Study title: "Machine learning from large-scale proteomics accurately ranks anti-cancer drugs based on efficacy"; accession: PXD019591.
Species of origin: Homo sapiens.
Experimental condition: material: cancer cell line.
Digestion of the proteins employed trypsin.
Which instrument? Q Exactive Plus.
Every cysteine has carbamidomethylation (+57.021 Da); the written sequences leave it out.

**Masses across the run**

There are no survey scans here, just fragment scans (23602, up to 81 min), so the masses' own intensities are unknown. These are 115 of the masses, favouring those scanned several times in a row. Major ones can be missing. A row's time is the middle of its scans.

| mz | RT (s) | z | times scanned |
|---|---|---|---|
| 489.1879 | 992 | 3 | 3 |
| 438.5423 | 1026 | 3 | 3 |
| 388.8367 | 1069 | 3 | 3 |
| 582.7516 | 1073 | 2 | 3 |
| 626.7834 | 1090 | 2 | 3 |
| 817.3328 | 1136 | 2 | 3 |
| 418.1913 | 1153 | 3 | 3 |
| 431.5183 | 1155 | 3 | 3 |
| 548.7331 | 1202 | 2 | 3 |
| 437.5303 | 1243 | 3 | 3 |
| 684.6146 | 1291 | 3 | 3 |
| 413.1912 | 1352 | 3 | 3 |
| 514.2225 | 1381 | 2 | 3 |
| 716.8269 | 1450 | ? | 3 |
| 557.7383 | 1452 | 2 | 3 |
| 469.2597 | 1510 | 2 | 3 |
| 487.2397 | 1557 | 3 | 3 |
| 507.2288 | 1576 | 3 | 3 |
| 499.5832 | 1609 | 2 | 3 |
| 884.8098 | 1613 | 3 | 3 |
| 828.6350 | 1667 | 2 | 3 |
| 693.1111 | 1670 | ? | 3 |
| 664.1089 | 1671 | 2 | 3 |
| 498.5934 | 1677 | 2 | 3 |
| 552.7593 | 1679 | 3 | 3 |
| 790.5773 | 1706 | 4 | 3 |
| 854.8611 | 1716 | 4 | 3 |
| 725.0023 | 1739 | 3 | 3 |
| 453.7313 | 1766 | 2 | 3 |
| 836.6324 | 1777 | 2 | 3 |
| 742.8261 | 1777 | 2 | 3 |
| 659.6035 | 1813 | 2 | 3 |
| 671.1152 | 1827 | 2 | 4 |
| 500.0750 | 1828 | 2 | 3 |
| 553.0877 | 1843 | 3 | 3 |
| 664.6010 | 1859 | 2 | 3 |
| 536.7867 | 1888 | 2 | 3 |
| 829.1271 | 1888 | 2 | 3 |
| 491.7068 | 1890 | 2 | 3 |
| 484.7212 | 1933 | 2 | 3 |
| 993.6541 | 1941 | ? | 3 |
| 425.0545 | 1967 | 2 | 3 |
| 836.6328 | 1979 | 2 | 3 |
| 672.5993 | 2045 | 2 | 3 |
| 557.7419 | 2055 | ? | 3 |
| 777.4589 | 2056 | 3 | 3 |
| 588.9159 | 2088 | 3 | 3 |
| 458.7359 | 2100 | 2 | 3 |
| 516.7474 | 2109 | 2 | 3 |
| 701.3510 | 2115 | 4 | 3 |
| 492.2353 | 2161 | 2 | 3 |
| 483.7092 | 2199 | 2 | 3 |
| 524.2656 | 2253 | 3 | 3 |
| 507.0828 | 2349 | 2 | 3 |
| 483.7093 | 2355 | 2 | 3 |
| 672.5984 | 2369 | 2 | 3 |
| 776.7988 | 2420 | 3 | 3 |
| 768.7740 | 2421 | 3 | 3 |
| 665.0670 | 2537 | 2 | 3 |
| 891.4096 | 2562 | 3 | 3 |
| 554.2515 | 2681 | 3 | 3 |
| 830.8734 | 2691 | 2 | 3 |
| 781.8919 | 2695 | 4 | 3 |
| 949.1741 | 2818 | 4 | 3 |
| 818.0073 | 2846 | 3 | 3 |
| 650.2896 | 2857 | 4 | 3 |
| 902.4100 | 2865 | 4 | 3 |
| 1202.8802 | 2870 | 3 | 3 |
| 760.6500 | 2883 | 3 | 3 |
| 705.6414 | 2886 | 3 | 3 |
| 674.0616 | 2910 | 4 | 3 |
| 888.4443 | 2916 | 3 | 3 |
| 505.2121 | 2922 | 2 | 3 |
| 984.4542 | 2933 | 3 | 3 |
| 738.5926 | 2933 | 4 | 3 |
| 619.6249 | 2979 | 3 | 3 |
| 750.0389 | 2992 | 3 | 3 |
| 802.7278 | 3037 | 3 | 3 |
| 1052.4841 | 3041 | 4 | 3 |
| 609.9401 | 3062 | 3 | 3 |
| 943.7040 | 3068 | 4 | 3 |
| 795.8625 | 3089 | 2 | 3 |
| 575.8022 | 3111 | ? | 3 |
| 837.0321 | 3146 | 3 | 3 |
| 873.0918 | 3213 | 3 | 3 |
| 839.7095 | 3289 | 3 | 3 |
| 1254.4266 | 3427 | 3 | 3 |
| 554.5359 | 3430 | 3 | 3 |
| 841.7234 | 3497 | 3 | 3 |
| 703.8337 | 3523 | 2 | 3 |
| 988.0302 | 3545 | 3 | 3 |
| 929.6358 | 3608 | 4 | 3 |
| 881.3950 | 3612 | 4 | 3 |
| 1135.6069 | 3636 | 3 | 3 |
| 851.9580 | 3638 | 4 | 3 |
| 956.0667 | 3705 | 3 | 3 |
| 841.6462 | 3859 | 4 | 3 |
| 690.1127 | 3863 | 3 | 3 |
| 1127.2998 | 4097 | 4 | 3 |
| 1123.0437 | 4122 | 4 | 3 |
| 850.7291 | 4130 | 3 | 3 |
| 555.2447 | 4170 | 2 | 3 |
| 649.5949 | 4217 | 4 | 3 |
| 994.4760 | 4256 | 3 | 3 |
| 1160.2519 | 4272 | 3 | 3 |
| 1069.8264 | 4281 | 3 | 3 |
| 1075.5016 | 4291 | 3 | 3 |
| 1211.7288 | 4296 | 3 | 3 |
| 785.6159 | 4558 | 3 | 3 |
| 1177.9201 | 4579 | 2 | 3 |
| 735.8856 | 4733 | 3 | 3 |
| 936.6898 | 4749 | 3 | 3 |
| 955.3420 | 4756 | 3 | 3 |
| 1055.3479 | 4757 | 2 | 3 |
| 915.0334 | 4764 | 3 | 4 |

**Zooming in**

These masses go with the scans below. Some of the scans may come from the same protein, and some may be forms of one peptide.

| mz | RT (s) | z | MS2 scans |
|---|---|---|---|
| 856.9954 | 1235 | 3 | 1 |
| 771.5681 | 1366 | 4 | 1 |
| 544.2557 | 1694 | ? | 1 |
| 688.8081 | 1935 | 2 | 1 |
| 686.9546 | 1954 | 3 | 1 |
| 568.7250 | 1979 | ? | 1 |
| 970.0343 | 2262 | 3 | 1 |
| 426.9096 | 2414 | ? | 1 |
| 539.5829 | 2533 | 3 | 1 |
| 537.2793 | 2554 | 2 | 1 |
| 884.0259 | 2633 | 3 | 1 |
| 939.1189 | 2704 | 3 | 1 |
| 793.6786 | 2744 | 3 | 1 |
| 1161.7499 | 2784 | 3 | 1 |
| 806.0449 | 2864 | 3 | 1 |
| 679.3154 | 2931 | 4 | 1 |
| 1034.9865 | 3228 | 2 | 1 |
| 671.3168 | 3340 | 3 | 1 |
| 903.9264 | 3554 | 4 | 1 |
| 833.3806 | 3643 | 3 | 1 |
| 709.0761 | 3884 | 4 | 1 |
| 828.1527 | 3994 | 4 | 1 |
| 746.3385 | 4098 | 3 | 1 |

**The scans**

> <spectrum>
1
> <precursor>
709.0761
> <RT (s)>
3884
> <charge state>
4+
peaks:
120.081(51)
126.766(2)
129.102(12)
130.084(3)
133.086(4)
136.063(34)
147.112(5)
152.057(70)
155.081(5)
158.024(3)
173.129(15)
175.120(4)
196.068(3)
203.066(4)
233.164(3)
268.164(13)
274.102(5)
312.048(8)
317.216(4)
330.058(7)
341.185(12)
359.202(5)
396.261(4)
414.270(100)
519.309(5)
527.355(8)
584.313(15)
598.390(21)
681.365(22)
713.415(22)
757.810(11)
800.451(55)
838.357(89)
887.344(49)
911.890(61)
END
Assigned peaks:
- 147.112: y1 +K
- 317.216: y3 +GL
- 414.270: y4 +P
- 527.355: y5 +I
- 598.390: y6 +A
- 713.415: y7 +D
- 800.451: y8 +S
- 887.344: b16^2
- 129.102: y1-18
- 130.084: y1-17
- 396.261: y4-18
- 838.357: b16-98^2
- 911.890: b17-98^2
- 155.081: int PG
- 203.066: int SD
- 268.164: int IPG
- 274.102: int SDA
- 120.081: Imm-F
Call: GSDPS(ph)THQRPPSEMADFLSDAIPGLK (30%); alternatively GSDPSTHQRPPS(ph)EMADFLSDAIPGLK (25%); alternatively GS(ph)DPSTHQRPPSEMADFLSDAIPGLK (20%); alternatively GSDPST(ph)HQRPPSEMADFLSDAIPGLK (10%)
Same sequence; the site is what is uncertain.
From: TBC1 domain family member 15 (TBC1D15, Q8TC07)

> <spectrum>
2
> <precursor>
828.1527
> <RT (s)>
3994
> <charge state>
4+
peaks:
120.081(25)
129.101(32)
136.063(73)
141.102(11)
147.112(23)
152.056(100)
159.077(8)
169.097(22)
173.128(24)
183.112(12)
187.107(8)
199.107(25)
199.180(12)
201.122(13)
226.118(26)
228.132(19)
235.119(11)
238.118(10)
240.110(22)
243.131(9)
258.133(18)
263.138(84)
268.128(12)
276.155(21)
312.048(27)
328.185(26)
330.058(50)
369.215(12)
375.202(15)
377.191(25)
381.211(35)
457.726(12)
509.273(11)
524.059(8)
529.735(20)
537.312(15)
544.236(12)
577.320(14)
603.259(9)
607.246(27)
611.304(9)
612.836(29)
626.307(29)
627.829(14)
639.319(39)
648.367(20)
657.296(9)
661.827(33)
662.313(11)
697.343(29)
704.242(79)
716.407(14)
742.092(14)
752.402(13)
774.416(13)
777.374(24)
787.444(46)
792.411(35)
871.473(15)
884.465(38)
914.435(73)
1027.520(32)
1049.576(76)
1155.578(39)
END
Assigned peaks:
- 147.112: y1 +K
- 276.155: y2 +E
- 777.374: y6
- 914.435: y7 +H
- 457.726: y7^2
- 1027.520: y8 +L
- 1155.578: y9 +Q
- 627.829: y10^2 +V
- 792.411: y13^2 +SEL
- 884.465: y15^2 +LA
- 129.101: y1-18
Call: EQS(ph)PSQHGKDPASLLASELVQLHMQLEEK (65%); alternatively EQSPS(ph)QHGKDPASLLASELVQLHMQLEEK (15%)
Same sequence; the site is what is uncertain.
From: Calmodulin-regulated spectrin-associated protein 1 (CAMSAP1, Q5T5Y3)

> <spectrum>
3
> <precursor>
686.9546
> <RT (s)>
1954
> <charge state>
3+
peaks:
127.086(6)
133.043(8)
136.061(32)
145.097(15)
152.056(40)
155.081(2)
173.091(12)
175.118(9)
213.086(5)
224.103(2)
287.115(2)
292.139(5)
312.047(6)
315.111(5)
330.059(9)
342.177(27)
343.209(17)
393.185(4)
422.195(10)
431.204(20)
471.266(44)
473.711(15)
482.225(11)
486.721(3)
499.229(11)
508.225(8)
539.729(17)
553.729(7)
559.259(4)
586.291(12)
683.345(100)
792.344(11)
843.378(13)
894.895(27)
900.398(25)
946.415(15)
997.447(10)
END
Assigned peaks:
- 175.118: y1 +R
- 343.209: y3 +PA
- 471.266: y4 +Q
- 586.291: y5 +D
- 683.345: y6 +P
- 342.177: y6^2
- 843.378: y7 +C
- 422.195: y7^2
- 900.398: y8 +G
- 997.447: y9 +P
- 499.229: y9^2
- 173.091: b2 +AT
- 894.895: y17-98^2
- 155.081: b2-18
- 145.097: a2
- 213.086: int PD
- 292.139: int PGH
- 315.111: int PGC
- 393.185: int TPGH
- 133.043: Imm-C(cam)
Call: ATPGHTGCLS(ph)PGCPDQPAR (95%)
From: PIDD1 alternative open reading frame protein (PIDD1, C0HMD6)

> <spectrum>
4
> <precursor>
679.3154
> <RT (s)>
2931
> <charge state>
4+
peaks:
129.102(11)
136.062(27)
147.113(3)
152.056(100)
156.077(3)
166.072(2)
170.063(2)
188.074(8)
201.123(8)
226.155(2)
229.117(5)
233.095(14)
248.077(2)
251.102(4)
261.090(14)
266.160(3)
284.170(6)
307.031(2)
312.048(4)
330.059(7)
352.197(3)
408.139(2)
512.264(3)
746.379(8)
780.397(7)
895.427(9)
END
Assigned peaks:
- 147.113: y1 +K
- 284.170: y2 +H
- 780.397: y6
- 895.427: y7 +D
- 512.264: y8^2 +K
- 746.379: y12^2
- 261.090: b2 +ME
- 129.102: y1-18
- 266.160: y2-18
- 233.095: a2
Call: MEVEDGLGS(ph)PKPEEIKDFSYVHK (90%)
From: Mediator of RNA polymerase II transcription subunit 13-like (MED13L, Q71F56)

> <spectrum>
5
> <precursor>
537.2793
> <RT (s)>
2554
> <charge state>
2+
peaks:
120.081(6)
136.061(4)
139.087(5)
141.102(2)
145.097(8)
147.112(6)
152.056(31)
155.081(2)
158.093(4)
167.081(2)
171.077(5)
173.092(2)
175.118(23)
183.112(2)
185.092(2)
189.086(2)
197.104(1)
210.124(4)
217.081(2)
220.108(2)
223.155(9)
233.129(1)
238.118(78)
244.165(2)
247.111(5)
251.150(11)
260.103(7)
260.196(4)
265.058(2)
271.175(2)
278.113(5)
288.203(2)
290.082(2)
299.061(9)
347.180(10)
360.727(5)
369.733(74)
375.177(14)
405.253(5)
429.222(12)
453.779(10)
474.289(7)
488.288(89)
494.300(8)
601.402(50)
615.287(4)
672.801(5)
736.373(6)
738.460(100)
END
Assigned peaks:
- 175.118: y1 +R
- 288.203: y2 +I
- 601.402: y5 +LSL
- 738.460: y6 +H
- 369.733: y6^2
- 405.253: y7^2 +A
- 453.779: y8^2 +P
- 265.058: b2 +S(ph)P
- 158.093: y1-17
- 271.175: y2-17
- 360.727: y6-18^2
- 167.081: b2-98
- 238.118: b3-98
- 375.177: b4-98
- 488.288: precursor-98^2
- 223.155: int HL-28
- 251.150: int HL
Call: S(ph)PAHLSLIR (99%)
From: Signal recognition particle subunit SRP72 (SRP72, O76094)

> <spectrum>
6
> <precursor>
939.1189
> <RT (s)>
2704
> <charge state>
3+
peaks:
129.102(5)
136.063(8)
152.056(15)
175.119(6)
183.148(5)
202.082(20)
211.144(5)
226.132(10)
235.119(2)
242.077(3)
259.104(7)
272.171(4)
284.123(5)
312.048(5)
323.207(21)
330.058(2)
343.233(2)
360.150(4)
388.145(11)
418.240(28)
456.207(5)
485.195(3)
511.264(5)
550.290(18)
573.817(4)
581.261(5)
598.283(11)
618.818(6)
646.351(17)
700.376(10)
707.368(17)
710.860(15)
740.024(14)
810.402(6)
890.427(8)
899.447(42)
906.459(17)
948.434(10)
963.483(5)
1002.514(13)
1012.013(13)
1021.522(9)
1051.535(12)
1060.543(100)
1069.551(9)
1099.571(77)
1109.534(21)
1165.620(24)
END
Assigned peaks:
- 175.119: y1 +R
- 418.240: y4 +GVS
- 646.351: y6 +LD
- 1002.514: y10
- 1099.571: y11 +P
- 550.290: y11^2
- 618.818: y12^2 +H
- 710.860: y14^2 +PS
- 948.434: y19^2
- 1109.534: y22^2 +PPK
- 202.082: b2 +NS
- 259.104: b3 +G
- 388.145: b4 +E
- 485.195: b5 +P
- 598.283: b6 +L
- 899.447: y19-98^2
- 1012.013: y21-98^2
- 1060.543: y22-98^2
- 1165.620: y24-98^2
- 242.077: b3-17
- 581.261: b6-17
- 360.150: a4
- 906.459: precursor-98^3
- 183.148: int PL-28
- 211.144: int PL
- 235.119: int HP
- 284.123: int GEP
- 323.207: int PPK
Call: NSGEPLPPKPGPGS(ph)PSHPGALDLDGVSR (98%)
From: SH3 and PX domain-containing protein 2B (SH3PXD2B, A1X283)

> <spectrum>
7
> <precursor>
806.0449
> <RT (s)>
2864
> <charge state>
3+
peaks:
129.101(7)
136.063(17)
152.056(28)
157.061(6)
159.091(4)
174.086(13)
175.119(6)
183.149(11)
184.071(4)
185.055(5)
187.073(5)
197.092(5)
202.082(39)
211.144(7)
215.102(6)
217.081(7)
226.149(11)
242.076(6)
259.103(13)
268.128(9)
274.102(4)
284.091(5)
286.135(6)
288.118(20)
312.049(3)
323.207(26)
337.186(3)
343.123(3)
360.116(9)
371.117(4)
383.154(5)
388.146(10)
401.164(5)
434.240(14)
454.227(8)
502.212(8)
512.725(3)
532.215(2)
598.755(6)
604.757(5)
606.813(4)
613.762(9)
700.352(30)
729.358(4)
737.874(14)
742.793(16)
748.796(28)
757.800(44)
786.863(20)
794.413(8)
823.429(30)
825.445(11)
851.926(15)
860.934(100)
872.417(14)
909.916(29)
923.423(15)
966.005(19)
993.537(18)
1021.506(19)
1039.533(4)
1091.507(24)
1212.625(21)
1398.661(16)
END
Against scan 6, the neutral mass is about 399.22 Da lighter. Shared peaks include scan 6's b2, b3 and b4. Shifted by that mass, divided by the ion's charge: that scan's y11 to 700.352 (y7 here), y22^2 to 909.916 (y18^2 here).
Assigned peaks:
- 700.352: y7
- 909.916: y18^2
- 202.082: b2 +NS
- 259.103: b3 +G
- 388.146: b4 +E
- 1398.661: y15-98
- 860.934: y18-98^2
- 966.005: y20-98^2
- 184.071: b2-18
- 185.055: b2-17
- 242.076: b3-17
- 371.117: b4-17
- 174.086: a2
- 274.102: int SGE
- 323.207: int PPK
- 454.227: int PGALD
Call: NSGEPLPPKPGPGS(ph)PSHPGALDLD (85%)
From: SH3 and PX domain-containing protein 2B (SH3PXD2B, A1X283)

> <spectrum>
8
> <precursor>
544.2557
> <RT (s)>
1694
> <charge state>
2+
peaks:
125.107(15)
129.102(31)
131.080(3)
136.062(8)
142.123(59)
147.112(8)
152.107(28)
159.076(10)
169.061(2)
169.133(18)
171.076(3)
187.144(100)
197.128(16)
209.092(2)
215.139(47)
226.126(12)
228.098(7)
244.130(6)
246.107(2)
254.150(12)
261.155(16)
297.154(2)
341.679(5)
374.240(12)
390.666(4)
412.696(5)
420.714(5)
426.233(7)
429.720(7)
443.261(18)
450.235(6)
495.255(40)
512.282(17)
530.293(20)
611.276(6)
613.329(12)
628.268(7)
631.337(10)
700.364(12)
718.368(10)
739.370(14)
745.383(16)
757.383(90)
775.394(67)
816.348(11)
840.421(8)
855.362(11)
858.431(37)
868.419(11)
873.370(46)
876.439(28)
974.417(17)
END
Assigned peaks:
- 147.112: y1 +K
- 261.155: y2 +N
- 374.240: y3 +L
- 628.268: y5 +SS(ph)
- 816.348: y7 +ST
- 873.370: y8 +G
- 974.417: y9 +T
- 215.139: b2 +LT
- 129.102: y1-18
- 244.130: y2-17
- 443.261: y4-98
- 530.293: y5-98
- 631.337: y6-98
- 718.368: y7-98
- 775.394: y8-98
- 855.362: y8-18
- 876.439: y9-98
- 197.128: b2-18
- 254.150: b3-18
- 187.144: a2
- 131.080: int TG-28
- 159.076: int TG
- 228.098: int TGS-18
- 246.107: int TGS
Call: LTGSTSS(ph)LNK (80%); alternatively LTGSTS(ph)SLNK (15%)
Same sequence; the site is what is uncertain.
From: Isoform 2 of Exocyst complex component 1 (EXOC1, Q9NV70-2) (or a close relative)

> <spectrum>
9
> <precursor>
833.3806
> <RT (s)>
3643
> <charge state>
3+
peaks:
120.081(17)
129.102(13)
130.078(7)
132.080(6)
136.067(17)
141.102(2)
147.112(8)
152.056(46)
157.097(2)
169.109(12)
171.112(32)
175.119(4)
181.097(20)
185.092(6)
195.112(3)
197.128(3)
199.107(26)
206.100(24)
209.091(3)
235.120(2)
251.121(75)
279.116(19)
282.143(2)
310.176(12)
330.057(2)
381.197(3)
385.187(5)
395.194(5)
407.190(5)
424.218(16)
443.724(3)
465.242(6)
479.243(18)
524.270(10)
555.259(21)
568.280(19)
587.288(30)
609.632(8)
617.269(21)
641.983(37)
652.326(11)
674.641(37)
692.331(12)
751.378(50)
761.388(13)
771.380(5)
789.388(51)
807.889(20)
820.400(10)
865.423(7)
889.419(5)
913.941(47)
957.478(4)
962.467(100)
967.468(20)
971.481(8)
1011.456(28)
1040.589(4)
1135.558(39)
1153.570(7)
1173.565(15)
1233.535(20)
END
Assigned peaks:
- 147.112: y1 +K
- 310.176: y2 +Y
- 424.218: y3 +N
- 555.259: y4 +M
- 751.378: y6 +PV
- 1233.535: y10
- 617.269: y10^2
- 1011.456: y17^2
- 279.116: b2 +MF
- 129.102: y1-18
- 407.190: y3-17
- 820.400: y7-98
- 967.468: y8-98
- 1135.558: y10-98
- 568.280: y10-98^2
- 865.423: y15-98^2
- 913.941: y16-98^2
- 962.467: y17-98^2
- 251.121: a2
- 157.097: int PS-28
- 171.112: int PT-28
- 181.097: int PT-18
- 185.092: int PS
- 195.112: int PP
- 197.128: int PV
- 199.107: int PT
- 235.120: int HP
- 282.143: int PPS
- 524.270: int PPSLE
- 652.326: int PPSLEQ
- 692.331: int PSLEQH
- 120.081: Imm-F
Call: MFPTPPSLEQHPAFS(ph)PVMNYK (99%)
From: Mediator of RNA polymerase II transcription subunit 13-like (MED13L, Q71F56)

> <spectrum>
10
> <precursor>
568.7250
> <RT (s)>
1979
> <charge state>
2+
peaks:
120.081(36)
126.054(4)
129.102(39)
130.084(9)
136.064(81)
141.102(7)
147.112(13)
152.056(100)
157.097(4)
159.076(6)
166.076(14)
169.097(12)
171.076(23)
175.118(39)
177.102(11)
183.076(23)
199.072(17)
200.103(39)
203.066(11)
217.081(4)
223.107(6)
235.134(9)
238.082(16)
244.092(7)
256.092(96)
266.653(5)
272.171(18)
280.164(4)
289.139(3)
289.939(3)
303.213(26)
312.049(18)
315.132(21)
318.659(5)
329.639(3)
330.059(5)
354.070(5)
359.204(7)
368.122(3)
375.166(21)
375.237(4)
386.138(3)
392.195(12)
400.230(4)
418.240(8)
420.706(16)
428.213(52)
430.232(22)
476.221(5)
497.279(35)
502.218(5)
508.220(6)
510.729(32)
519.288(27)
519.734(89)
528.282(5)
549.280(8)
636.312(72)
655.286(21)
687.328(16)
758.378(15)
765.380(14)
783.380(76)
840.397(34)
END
Assigned peaks:
- 147.112: y1 +K
- 303.213: y2 +R
- 418.240: y3 +D
- 549.280: y4 +M
- 636.312: y5 +S
- 318.659: y5^2
- 783.380: y6 +F
- 392.195: y6^2
- 840.397: y7 +G
- 420.706: y7^2
- 354.070: b3 +S(ph)EG
- 129.102: y1-18
- 130.084: y1-17
- 400.230: y3-18
- 476.221: y8-18^2
- 199.072: b2-98
- 256.092: b3-98
- 519.734: precursor-98^2
- 120.081: Imm-F
Call: S(ph)EGFSMDRK (99%)
From: Hepatoma-derived growth factor-related protein 2 (HDGFL2, Q7Z4V5)

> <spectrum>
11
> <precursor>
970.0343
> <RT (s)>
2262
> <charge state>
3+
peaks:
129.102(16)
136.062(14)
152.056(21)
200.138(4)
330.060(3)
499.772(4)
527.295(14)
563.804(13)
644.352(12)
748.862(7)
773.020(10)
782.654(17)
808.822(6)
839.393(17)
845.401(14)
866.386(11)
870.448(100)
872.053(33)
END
Assigned peaks:
- 644.352: y6
- 870.448: y8 +PE
- 499.772: y9^2 +K
- 563.804: y11^2 +GA
- 200.138: b2 +KA
- 748.862: y15-98^2
Call: KAPS(ph)AS(ph)DS(ph)DSKADS(ph)DGAKPEPVAMAR (15%); alternatively KAPS(ph)ASDS(ph)DS(ph)KADS(ph)DGAKPEPVAMAR (10%); alternatively KAPS(ph)AS(ph)DSDS(ph)KADS(ph)DGAKPEPVAMAR (10%); alternatively KAPSAS(ph)DS(ph)DS(ph)KADS(ph)DGAKPEPVAMAR (10%)
Same sequence; the site is what is uncertain.
From: Hepatoma-derived growth factor-related protein 2 (HDGFL2, Q7Z4V5), if the peptide is right

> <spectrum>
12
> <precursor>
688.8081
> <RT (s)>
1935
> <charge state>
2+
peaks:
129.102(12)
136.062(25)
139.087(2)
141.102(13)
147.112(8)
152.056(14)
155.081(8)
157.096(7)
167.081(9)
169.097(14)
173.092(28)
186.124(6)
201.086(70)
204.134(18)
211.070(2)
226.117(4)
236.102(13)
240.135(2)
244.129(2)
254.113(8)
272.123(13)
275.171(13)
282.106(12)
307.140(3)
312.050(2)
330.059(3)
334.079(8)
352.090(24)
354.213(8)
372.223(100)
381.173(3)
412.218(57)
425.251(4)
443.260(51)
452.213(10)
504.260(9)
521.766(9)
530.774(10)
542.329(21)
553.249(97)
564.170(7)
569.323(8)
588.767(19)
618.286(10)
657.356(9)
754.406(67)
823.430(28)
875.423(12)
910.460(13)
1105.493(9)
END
Assigned peaks:
- 147.112: y1 +K
- 204.134: y2 +G
- 275.171: y3 +A
- 372.223: y4 +P
- 443.260: y5 +A
- 542.329: y6 +V
- 657.356: y7 +D
- 754.406: y8 +P
- 1105.493: y11 +PSS(ph)
- 553.249: y11^2
- 588.767: y12^2 +A
- 201.086: b2 +AE
- 272.123: b3 +A
- 129.102: y1-18
- 186.124: y2-18
- 354.213: y4-18
- 823.430: y9-98
- 412.218: y9-98^2
- 910.460: y10-98
- 504.260: y11-98^2
- 254.113: b3-18
- 173.092: a2
- 244.129: a3
- 141.102: int AP-28
- 169.097: int AP
- 226.117: int PAG
- 240.135: int APA
- 334.079: int PSS(ph)-18
- 352.090: int PSS(ph)
- 564.170: int PSS(ph)PD
Call: AEAPSS(ph)PDVAPAGK (98%)
From: PHD and RING finger domain-containing protein 1 (PHRF1, Q9P1Y6)

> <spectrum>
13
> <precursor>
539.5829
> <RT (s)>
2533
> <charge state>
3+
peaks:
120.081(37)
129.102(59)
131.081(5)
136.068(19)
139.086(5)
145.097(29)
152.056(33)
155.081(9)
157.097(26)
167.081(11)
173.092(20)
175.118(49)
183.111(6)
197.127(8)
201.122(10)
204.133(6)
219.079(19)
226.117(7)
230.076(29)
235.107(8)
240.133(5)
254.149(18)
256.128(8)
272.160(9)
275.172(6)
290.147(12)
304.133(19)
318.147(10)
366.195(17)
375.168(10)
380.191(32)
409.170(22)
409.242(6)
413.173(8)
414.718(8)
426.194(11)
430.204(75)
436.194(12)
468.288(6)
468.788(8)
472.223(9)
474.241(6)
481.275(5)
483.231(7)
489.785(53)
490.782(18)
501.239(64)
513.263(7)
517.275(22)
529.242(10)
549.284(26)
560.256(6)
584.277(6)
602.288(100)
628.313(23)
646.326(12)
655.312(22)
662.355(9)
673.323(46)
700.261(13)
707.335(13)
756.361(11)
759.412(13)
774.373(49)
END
Assigned peaks:
- 175.118: y1 +R
- 290.147: y2 +D
- 700.261: y6
- 157.097: b2 +GV
- 304.133: b3 +M(ox)
- 375.168: b4 +A
- 474.241: b5 +V
- 646.326: b7 +TA
- 430.204: y4-98
- 501.239: y5-98
- 602.288: y6-98
- 673.323: y7-98
- 774.373: y8-98
- 139.086: b2-18
- 240.133: b3-64
- 628.313: b7-18
- 129.102: a2
- 145.097: int TA-28
- 155.081: int TA-18
- 173.092: int TA
- 183.111: int VT-18
- 201.122: int VT
- 219.079: int M(ox)A
- 254.149: int AVT-18
- 272.160: int AVT
- 318.147: int VM(ox)A
Call: GVM(ox)AVTAVTATAAS(ph)DR (99%)
From: Hepatoma-derived growth factor-related protein 2 (HDGFL2, Q7Z4V5)

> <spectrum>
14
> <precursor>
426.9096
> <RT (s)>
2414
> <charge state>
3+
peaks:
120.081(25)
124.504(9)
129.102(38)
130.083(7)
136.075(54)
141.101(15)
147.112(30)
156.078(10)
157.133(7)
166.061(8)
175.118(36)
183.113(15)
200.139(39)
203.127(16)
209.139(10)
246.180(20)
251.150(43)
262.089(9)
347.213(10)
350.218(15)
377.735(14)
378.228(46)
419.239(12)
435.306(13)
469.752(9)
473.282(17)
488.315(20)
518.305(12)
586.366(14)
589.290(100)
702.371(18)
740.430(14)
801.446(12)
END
Assigned peaks:
- 147.112: y1 +K
- 246.180: y2 +V
- 589.290: y6
- 702.371: y7 +I
- 801.446: y8 +V
- 469.752: y9^2 +H
- 129.102: y1-18
- 130.083: y1-17
- 200.139: a2
- 350.218: int IHV
Call: NIIHVIGGNDVK (99%)
From: Protein mono-ADP-ribosyltransferase PARP14 (PARP14, Q460N5)

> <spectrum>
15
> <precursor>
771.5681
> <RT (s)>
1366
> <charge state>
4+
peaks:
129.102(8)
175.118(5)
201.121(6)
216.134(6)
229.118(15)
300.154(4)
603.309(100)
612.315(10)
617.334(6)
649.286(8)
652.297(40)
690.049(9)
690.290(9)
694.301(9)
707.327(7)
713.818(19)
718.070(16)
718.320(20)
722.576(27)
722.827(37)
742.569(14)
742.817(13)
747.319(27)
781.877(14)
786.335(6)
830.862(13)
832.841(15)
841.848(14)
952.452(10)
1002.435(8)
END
Assigned peaks:
- 175.118: y1 +R
- 617.334: y6
- 652.297: y11^2
- 229.118: b2 +ID
- 300.154: b3 +A
- 1002.435: b9
- 952.452: y9-98
- 603.309: y11-98^2
- 830.862: y15-98^2
- 841.848: b16-98^2
- 201.121: a2
- 216.134: int SK
Call: IDASKNEEDEGHSNSS(ph)PRHS(ph)EAATAQR (80%)
From: Heterogeneous nuclear ribonucleoprotein D0 (HNRNPD, Q14103), if the peptide is right

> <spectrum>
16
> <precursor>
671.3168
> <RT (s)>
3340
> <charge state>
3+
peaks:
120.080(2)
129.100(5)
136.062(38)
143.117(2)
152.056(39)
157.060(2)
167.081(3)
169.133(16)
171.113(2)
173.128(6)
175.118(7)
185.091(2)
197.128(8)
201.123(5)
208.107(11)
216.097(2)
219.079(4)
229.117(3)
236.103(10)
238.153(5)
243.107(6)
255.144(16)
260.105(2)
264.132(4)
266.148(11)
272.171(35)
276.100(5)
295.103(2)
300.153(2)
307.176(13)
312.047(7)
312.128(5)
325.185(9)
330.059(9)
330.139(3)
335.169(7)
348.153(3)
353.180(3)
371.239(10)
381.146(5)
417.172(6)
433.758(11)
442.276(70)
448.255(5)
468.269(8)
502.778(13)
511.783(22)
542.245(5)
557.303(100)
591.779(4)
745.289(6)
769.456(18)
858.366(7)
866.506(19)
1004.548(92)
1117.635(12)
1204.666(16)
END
Assigned peaks: no ion series assigned
Call: unidentified

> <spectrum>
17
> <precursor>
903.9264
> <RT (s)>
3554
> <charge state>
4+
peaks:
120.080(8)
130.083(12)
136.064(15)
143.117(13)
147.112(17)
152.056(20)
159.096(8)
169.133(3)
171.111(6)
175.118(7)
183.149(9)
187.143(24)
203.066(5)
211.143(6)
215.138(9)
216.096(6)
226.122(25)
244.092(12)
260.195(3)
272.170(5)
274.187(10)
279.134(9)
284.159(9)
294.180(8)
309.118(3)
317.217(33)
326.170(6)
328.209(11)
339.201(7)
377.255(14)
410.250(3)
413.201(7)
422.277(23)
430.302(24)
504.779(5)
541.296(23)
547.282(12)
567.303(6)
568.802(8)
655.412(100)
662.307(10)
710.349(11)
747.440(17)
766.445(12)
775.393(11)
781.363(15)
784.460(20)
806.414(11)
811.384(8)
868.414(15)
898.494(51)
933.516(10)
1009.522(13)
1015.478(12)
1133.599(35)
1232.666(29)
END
Assigned peaks:
- 147.112: y1 +K
- 260.195: y2 +L
- 317.217: y3 +G
- 430.302: y4 +L
- 655.412: y6 +PQ
- 328.209: y6^2
- 784.460: y7 +E
- 898.494: y8 +N
- 422.277: b4
- 747.440: b7 +PLD
- 933.516: b8 +W
- 1133.599: b10 +AE
- 567.303: b10^2
- 1232.666: b11 +V
- 766.445: y7-18
- 1009.522: y9-17
- 504.779: y9-18^2
- 568.802: y10-18^2
- 143.117: int LG-28
- 171.111: int LG
- 183.149: int PL-28
- 203.066: int SD
- 211.143: int PL
- 216.096: int TN
- 244.092: int DQ
- 294.180: int PPV
- 326.170: int PLD
- 339.201: int PQL
Call: KPPVPLDWAEVQS(ph)QGEETNASDQQNEPQLGLK (35%); alternatively KPPVPLDWAEVQSQGEETNAS(ph)DQQNEPQLGLK (35%); alternatively KPPVPLDWAEVQSQGEET(ph)NASDQQNEPQLGLK (15%)
Same sequence; the site is what is uncertain.
From: SUMO-activating enzyme subunit 2 (UBA2, Q9UBT2)

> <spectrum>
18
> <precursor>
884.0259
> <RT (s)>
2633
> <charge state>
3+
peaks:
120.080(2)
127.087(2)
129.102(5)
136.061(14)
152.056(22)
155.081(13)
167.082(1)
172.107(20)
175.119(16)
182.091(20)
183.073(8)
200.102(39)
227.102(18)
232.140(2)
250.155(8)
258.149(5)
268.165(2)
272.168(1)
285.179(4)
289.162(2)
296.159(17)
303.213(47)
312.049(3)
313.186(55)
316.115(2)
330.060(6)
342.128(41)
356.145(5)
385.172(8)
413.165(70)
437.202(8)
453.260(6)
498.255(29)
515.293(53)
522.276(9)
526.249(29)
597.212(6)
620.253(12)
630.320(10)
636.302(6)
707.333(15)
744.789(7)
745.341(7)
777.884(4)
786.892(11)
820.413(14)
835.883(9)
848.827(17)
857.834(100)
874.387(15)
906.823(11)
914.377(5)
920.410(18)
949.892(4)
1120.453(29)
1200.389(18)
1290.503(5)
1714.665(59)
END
Assigned peaks:
- 175.119: y1 +R
- 303.213: y2 +K
- 515.293: y4 +PD
- 258.149: y4^2
- 630.320: y5 +D
- 745.341: y6 +D
- 874.387: y7 +E
- 1290.503: y11
- 906.823: y15^2
- 200.102: b2 +QA
- 313.186: b3 +I
- 744.789: y13-98^2
- 1714.665: y15-98
- 857.834: y15-98^2
- 914.377: y16-98^2
- 949.892: y17-98^2
- 1120.453: y20-98^2
- 182.091: b2-18
- 183.073: b2-17
- 296.159: b3-17
- 636.302: b6-18
- 707.333: b7-18
- 820.413: b8-18
- 172.107: a2
- 227.102: int PE
- 316.115: int EDA
- 342.128: int PED
- 356.145: int PEE
- 413.165: int PEDA
- 526.249: int PEDAI
Call: QAIPEDAIPEES(ph)GDEDEDDPDKR (99%)
From: Histone deacetylase 1 (HDAC1, Q13547)

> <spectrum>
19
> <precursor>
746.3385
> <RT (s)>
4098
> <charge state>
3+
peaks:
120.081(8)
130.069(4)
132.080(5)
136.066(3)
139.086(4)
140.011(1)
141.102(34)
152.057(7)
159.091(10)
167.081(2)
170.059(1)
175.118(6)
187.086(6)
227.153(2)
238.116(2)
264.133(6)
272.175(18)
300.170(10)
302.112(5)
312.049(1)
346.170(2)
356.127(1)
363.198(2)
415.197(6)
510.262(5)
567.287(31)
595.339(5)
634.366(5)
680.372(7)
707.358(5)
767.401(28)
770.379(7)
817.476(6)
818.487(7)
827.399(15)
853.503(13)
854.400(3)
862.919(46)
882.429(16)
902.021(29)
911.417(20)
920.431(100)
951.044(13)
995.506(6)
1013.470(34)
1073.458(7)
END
Assigned peaks:
- 175.118: y1 +R
- 363.198: y3 +ST
- 510.262: y4 +F
- 567.287: y5 +G
- 680.372: y6 +L
- 767.401: y7 +S
- 882.429: y8 +D
- 995.506: y9 +L
- 707.358: y12^2 +RDF
- 300.170: b2 +IW
- 415.197: b3 +D
- 346.170: y3-17
- 770.379: y14-98^2
- 827.399: y15-98^2
- 862.919: y16-98^2
- 920.431: y17-98^2
- 1013.470: y18-98^2
- 272.175: a2
- 302.112: int WD
- 120.081: Imm-F
- 159.091: Imm-W
Call: IWDANGS(ph)RDFLDSLGFSTR (99%)
From: Thymidylate synthase (TYMS, P04818)

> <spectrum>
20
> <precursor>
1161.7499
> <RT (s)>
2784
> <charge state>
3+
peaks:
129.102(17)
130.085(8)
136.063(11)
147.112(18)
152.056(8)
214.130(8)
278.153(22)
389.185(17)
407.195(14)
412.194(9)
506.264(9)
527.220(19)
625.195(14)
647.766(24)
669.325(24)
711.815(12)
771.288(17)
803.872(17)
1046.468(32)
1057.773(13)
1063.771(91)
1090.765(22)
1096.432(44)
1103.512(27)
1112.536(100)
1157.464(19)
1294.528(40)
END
Assigned peaks:
- 147.112: y1 +K
- 278.153: y2 +M
- 407.195: y3 +E
- 506.264: y4 +V
- 669.325: y5 +Y
- 1157.464: y9
- 1294.528: y10 +H
- 647.766: y10^2
- 711.815: y11^2 +K
- 803.872: y13^2 +LA
- 214.130: b2 +GR
- 625.195: b5 +ES(ph)D
- 129.102: y1-18
- 130.085: y1-17
- 389.185: y3-18
- 1046.468: y18-98^2
- 412.194: b4-98
- 527.220: b5-98
- 771.288: b7-98
Call: GRES(ph)DEDT(ph)EDAS(ph)ETDLAKHDEEDYVEMK (65%); alternatively GRES(ph)DEDTEDAS(ph)ET(ph)DLAKHDEEDYVEMK (15%); alternatively GRES(ph)DEDT(ph)EDASET(ph)DLAKHDEEDYVEMK (15%)
Same sequence; the site is what is uncertain.
From: Sin3 histone deacetylase corepressor complex component SDS3 (SUDS3, Q9H7L9)

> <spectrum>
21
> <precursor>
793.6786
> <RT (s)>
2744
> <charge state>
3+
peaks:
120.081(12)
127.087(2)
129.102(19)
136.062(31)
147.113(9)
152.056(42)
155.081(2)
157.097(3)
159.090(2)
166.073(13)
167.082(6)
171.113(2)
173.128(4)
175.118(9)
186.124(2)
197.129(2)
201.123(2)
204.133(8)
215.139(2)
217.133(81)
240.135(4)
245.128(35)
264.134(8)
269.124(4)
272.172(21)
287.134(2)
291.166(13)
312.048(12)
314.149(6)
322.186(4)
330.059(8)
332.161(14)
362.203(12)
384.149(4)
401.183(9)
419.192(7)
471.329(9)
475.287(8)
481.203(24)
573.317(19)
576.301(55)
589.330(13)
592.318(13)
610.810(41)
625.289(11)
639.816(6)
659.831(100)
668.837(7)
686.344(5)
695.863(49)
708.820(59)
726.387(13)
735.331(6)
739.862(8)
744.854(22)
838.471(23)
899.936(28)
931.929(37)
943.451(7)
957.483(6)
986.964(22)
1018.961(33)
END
Assigned peaks:
- 147.113: y1 +K
- 204.133: y2 +G
- 291.166: y3 +S
- 362.203: y4 +A
- 475.287: y5 +L
- 589.330: y6 +N
- 726.387: y7 +H
- 739.862: y14^2
- 245.128: b2 +PF
- 332.161: b3 +S
- 419.192: b4 +S
- 129.102: y1-18
- 186.124: y2-18
- 931.929: y18-98^2
- 1018.961: y20-98^2
- 314.149: b3-18
- 401.183: b4-18
- 217.133: a2
- 120.081: Imm-F
Call: PFSSPSMS(ph)PSHGM(ox)NIHNLASGK (75%); alternatively PFSSPS(ph)MSPSHGM(ox)NIHNLASGK (15%)
Same sequence; the site is what is uncertain.
From: Ran-binding protein 9 (RANBP9, Q96S59)

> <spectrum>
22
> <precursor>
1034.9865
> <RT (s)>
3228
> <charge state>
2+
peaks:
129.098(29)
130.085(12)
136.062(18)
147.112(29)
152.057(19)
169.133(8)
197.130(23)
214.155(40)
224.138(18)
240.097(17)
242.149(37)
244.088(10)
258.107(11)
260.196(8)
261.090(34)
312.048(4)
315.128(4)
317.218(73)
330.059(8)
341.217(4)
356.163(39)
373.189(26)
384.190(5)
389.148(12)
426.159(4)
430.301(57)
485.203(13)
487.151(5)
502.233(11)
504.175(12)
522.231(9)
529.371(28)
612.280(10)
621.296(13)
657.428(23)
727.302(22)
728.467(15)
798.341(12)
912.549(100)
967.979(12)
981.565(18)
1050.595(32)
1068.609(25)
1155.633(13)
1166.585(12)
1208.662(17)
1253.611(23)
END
Assigned peaks:
- 147.112: y1 +K
- 260.196: y2 +L
- 317.218: y3 +G
- 430.301: y4 +I
- 529.371: y5 +V
- 657.428: y6 +Q
- 728.467: y7 +A
- 912.549: y9 +PS
- 1166.585: y11 +SS(ph)
- 1253.611: y12 +S
- 242.149: b2 +QL
- 373.189: b3 +M
- 502.233: b4 +E
- 130.085: y1-17
- 981.565: y10-98
- 1068.609: y11-98
- 1155.633: y12-98
- 224.138: b2-18
- 356.163: b3-17
- 485.203: b4-17
- 612.280: b5-18
- 727.302: b6-18
- 798.341: b7-18
- 214.155: a2
- 240.097: int EQ-18
- 258.107: int EQ
- 261.090: int ME
- 315.128: int QDA
- 341.217: int QVI
- 384.190: int PSAQ
- 389.148: int MEQ
- 504.175: int MEQD
Call: QLMEQDASSS(ph)PSAQVIGLK (95%)
From: Oxysterol-binding protein-related protein 3 (OSBPL3, Q9H4L5)

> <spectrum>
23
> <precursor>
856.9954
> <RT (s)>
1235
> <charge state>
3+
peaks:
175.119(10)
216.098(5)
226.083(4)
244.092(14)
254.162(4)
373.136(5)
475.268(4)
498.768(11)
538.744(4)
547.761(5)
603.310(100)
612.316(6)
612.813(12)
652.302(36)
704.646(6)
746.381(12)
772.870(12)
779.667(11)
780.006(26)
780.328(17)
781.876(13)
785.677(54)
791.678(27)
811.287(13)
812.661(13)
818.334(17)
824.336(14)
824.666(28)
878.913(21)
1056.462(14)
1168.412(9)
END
Assigned peaks:
- 175.119: y1 +R
- 475.268: y4 +TAQ
- 746.381: y7 +EAA
- 652.302: y11^2
- 244.092: b2 +NE
- 373.136: b3 +E
- 811.287: b7
- 603.310: y11-98^2
- 226.083: b2-18
- 1168.412: b11-98
- 216.098: a2
- 824.336: precursor-98^3
- 254.162: int PR
- 824.666: precursor-98^3 M+1
Call: NEEDEGHSNSS(ph)PRHS(ph)EAATAQR (70%); alternatively NEEDEGHS(ph)NSS(ph)PRHSEAATAQR (5%); alternatively NEEDEGHS(ph)NSSPRHS(ph)EAATAQR (5%)
Same sequence; the site is what is uncertain.
From: Heterogeneous nuclear ribonucleoprotein D0 (HNRNPD, Q14103), if the peptide is right

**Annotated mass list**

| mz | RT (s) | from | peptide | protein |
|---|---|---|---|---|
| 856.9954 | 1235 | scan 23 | NEEDEGHSNSS(ph)PRHS(ph)EAATAQR (uncertain) | HNRNPD, if the peptide is right |
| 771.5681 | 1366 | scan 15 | IDASKNEEDEGHSNSS(ph)PRHS(ph)EAATAQR (uncertain) | HNRNPD, if the peptide is right |
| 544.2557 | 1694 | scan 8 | LTGSTSS(ph)LNK (site uncertain) | EXOC1 (or a close relative) |
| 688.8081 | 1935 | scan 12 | AEAPSS(ph)PDVAPAGK | PHRF1 |
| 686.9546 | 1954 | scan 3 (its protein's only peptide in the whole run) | ATPGHTGCLS(ph)PGCPDQPAR | PIDD1 (rests on one peptide) |
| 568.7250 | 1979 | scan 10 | S(ph)EGFSMDRK | HDGFL2 |
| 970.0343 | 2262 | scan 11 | KAPS(ph)AS(ph)DS(ph)DSKADS(ph)DGAKPEPVAMAR (only a guess) | HDGFL2, if the peptide is right |
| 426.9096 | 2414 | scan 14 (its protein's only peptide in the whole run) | NIIHVIGGNDVK | PARP14 (rests on one peptide) |
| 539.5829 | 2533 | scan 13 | GVM(ox)AVTAVTATAAS(ph)DR | HDGFL2 |
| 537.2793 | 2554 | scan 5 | S(ph)PAHLSLIR | SRP72 |
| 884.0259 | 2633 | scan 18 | QAIPEDAIPEES(ph)GDEDEDDPDKR | HDAC1 |
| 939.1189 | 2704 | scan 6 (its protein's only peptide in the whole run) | NSGEPLPPKPGPGS(ph)PSHPGALDLDGVSR | SH3PXD2B (rests on one peptide) |
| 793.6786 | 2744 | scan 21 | PFSSPSMS(ph)PSHGM(ox)NIHNLASGK (site uncertain) | RANBP9 |
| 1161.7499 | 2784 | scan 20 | GRES(ph)DEDT(ph)EDAS(ph)ETDLAKHDEEDYVEMK (site uncertain) | SUDS3 |
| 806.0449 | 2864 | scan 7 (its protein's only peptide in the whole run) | NSGEPLPPKPGPGS(ph)PSHPGALDLD | SH3PXD2B (rests on one peptide) |
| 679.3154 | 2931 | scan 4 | MEVEDGLGS(ph)PKPEEIKDFSYVHK | MED13L |
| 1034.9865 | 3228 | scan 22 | QLMEQDASSS(ph)PSAQVIGLK | OSBPL3 |
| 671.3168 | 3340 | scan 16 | unlabelled | - |
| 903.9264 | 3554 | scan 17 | KPPVPLDWAEVQS(ph)QGEETNASDQQNEPQLGLK (site uncertain) | UBA2 |
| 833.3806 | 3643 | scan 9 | MFPTPPSLEQHPAFS(ph)PVMNYK | MED13L |
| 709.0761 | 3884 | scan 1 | GSDPS(ph)THQRPPSEMADFLSDAIPGLK (site uncertain) | TBC1D15 |
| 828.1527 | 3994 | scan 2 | EQS(ph)PSQHGKDPASLLASELVQLHMQLEEK (site uncertain) | CAMSAP1 |
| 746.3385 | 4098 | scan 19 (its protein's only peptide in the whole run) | IWDANGS(ph)RDFLDSLGFSTR | TYMS (rests on one peptide) |

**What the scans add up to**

- Scans 4 and 9: 2 peptides of Mediator of RNA polymerase II transcription subunit 13-like (MED13L, Q71F56). These scans cover residues 864-884 and 915-937 of its 2210 residues.
- Scans 6 and 7: 2 peptides of SH3 and PX domain-containing protein 2B (SH3PXD2B, A1X283). These scans cover residues 278-305 of its 911 residues.
- Scans 10 and 13: 2 peptides of Hepatoma-derived growth factor-related protein 2 (HDGFL2, Q7Z4V5). These scans cover residues 124-139 and 454-462 of its 671 residues. Scan 11 may belong here too.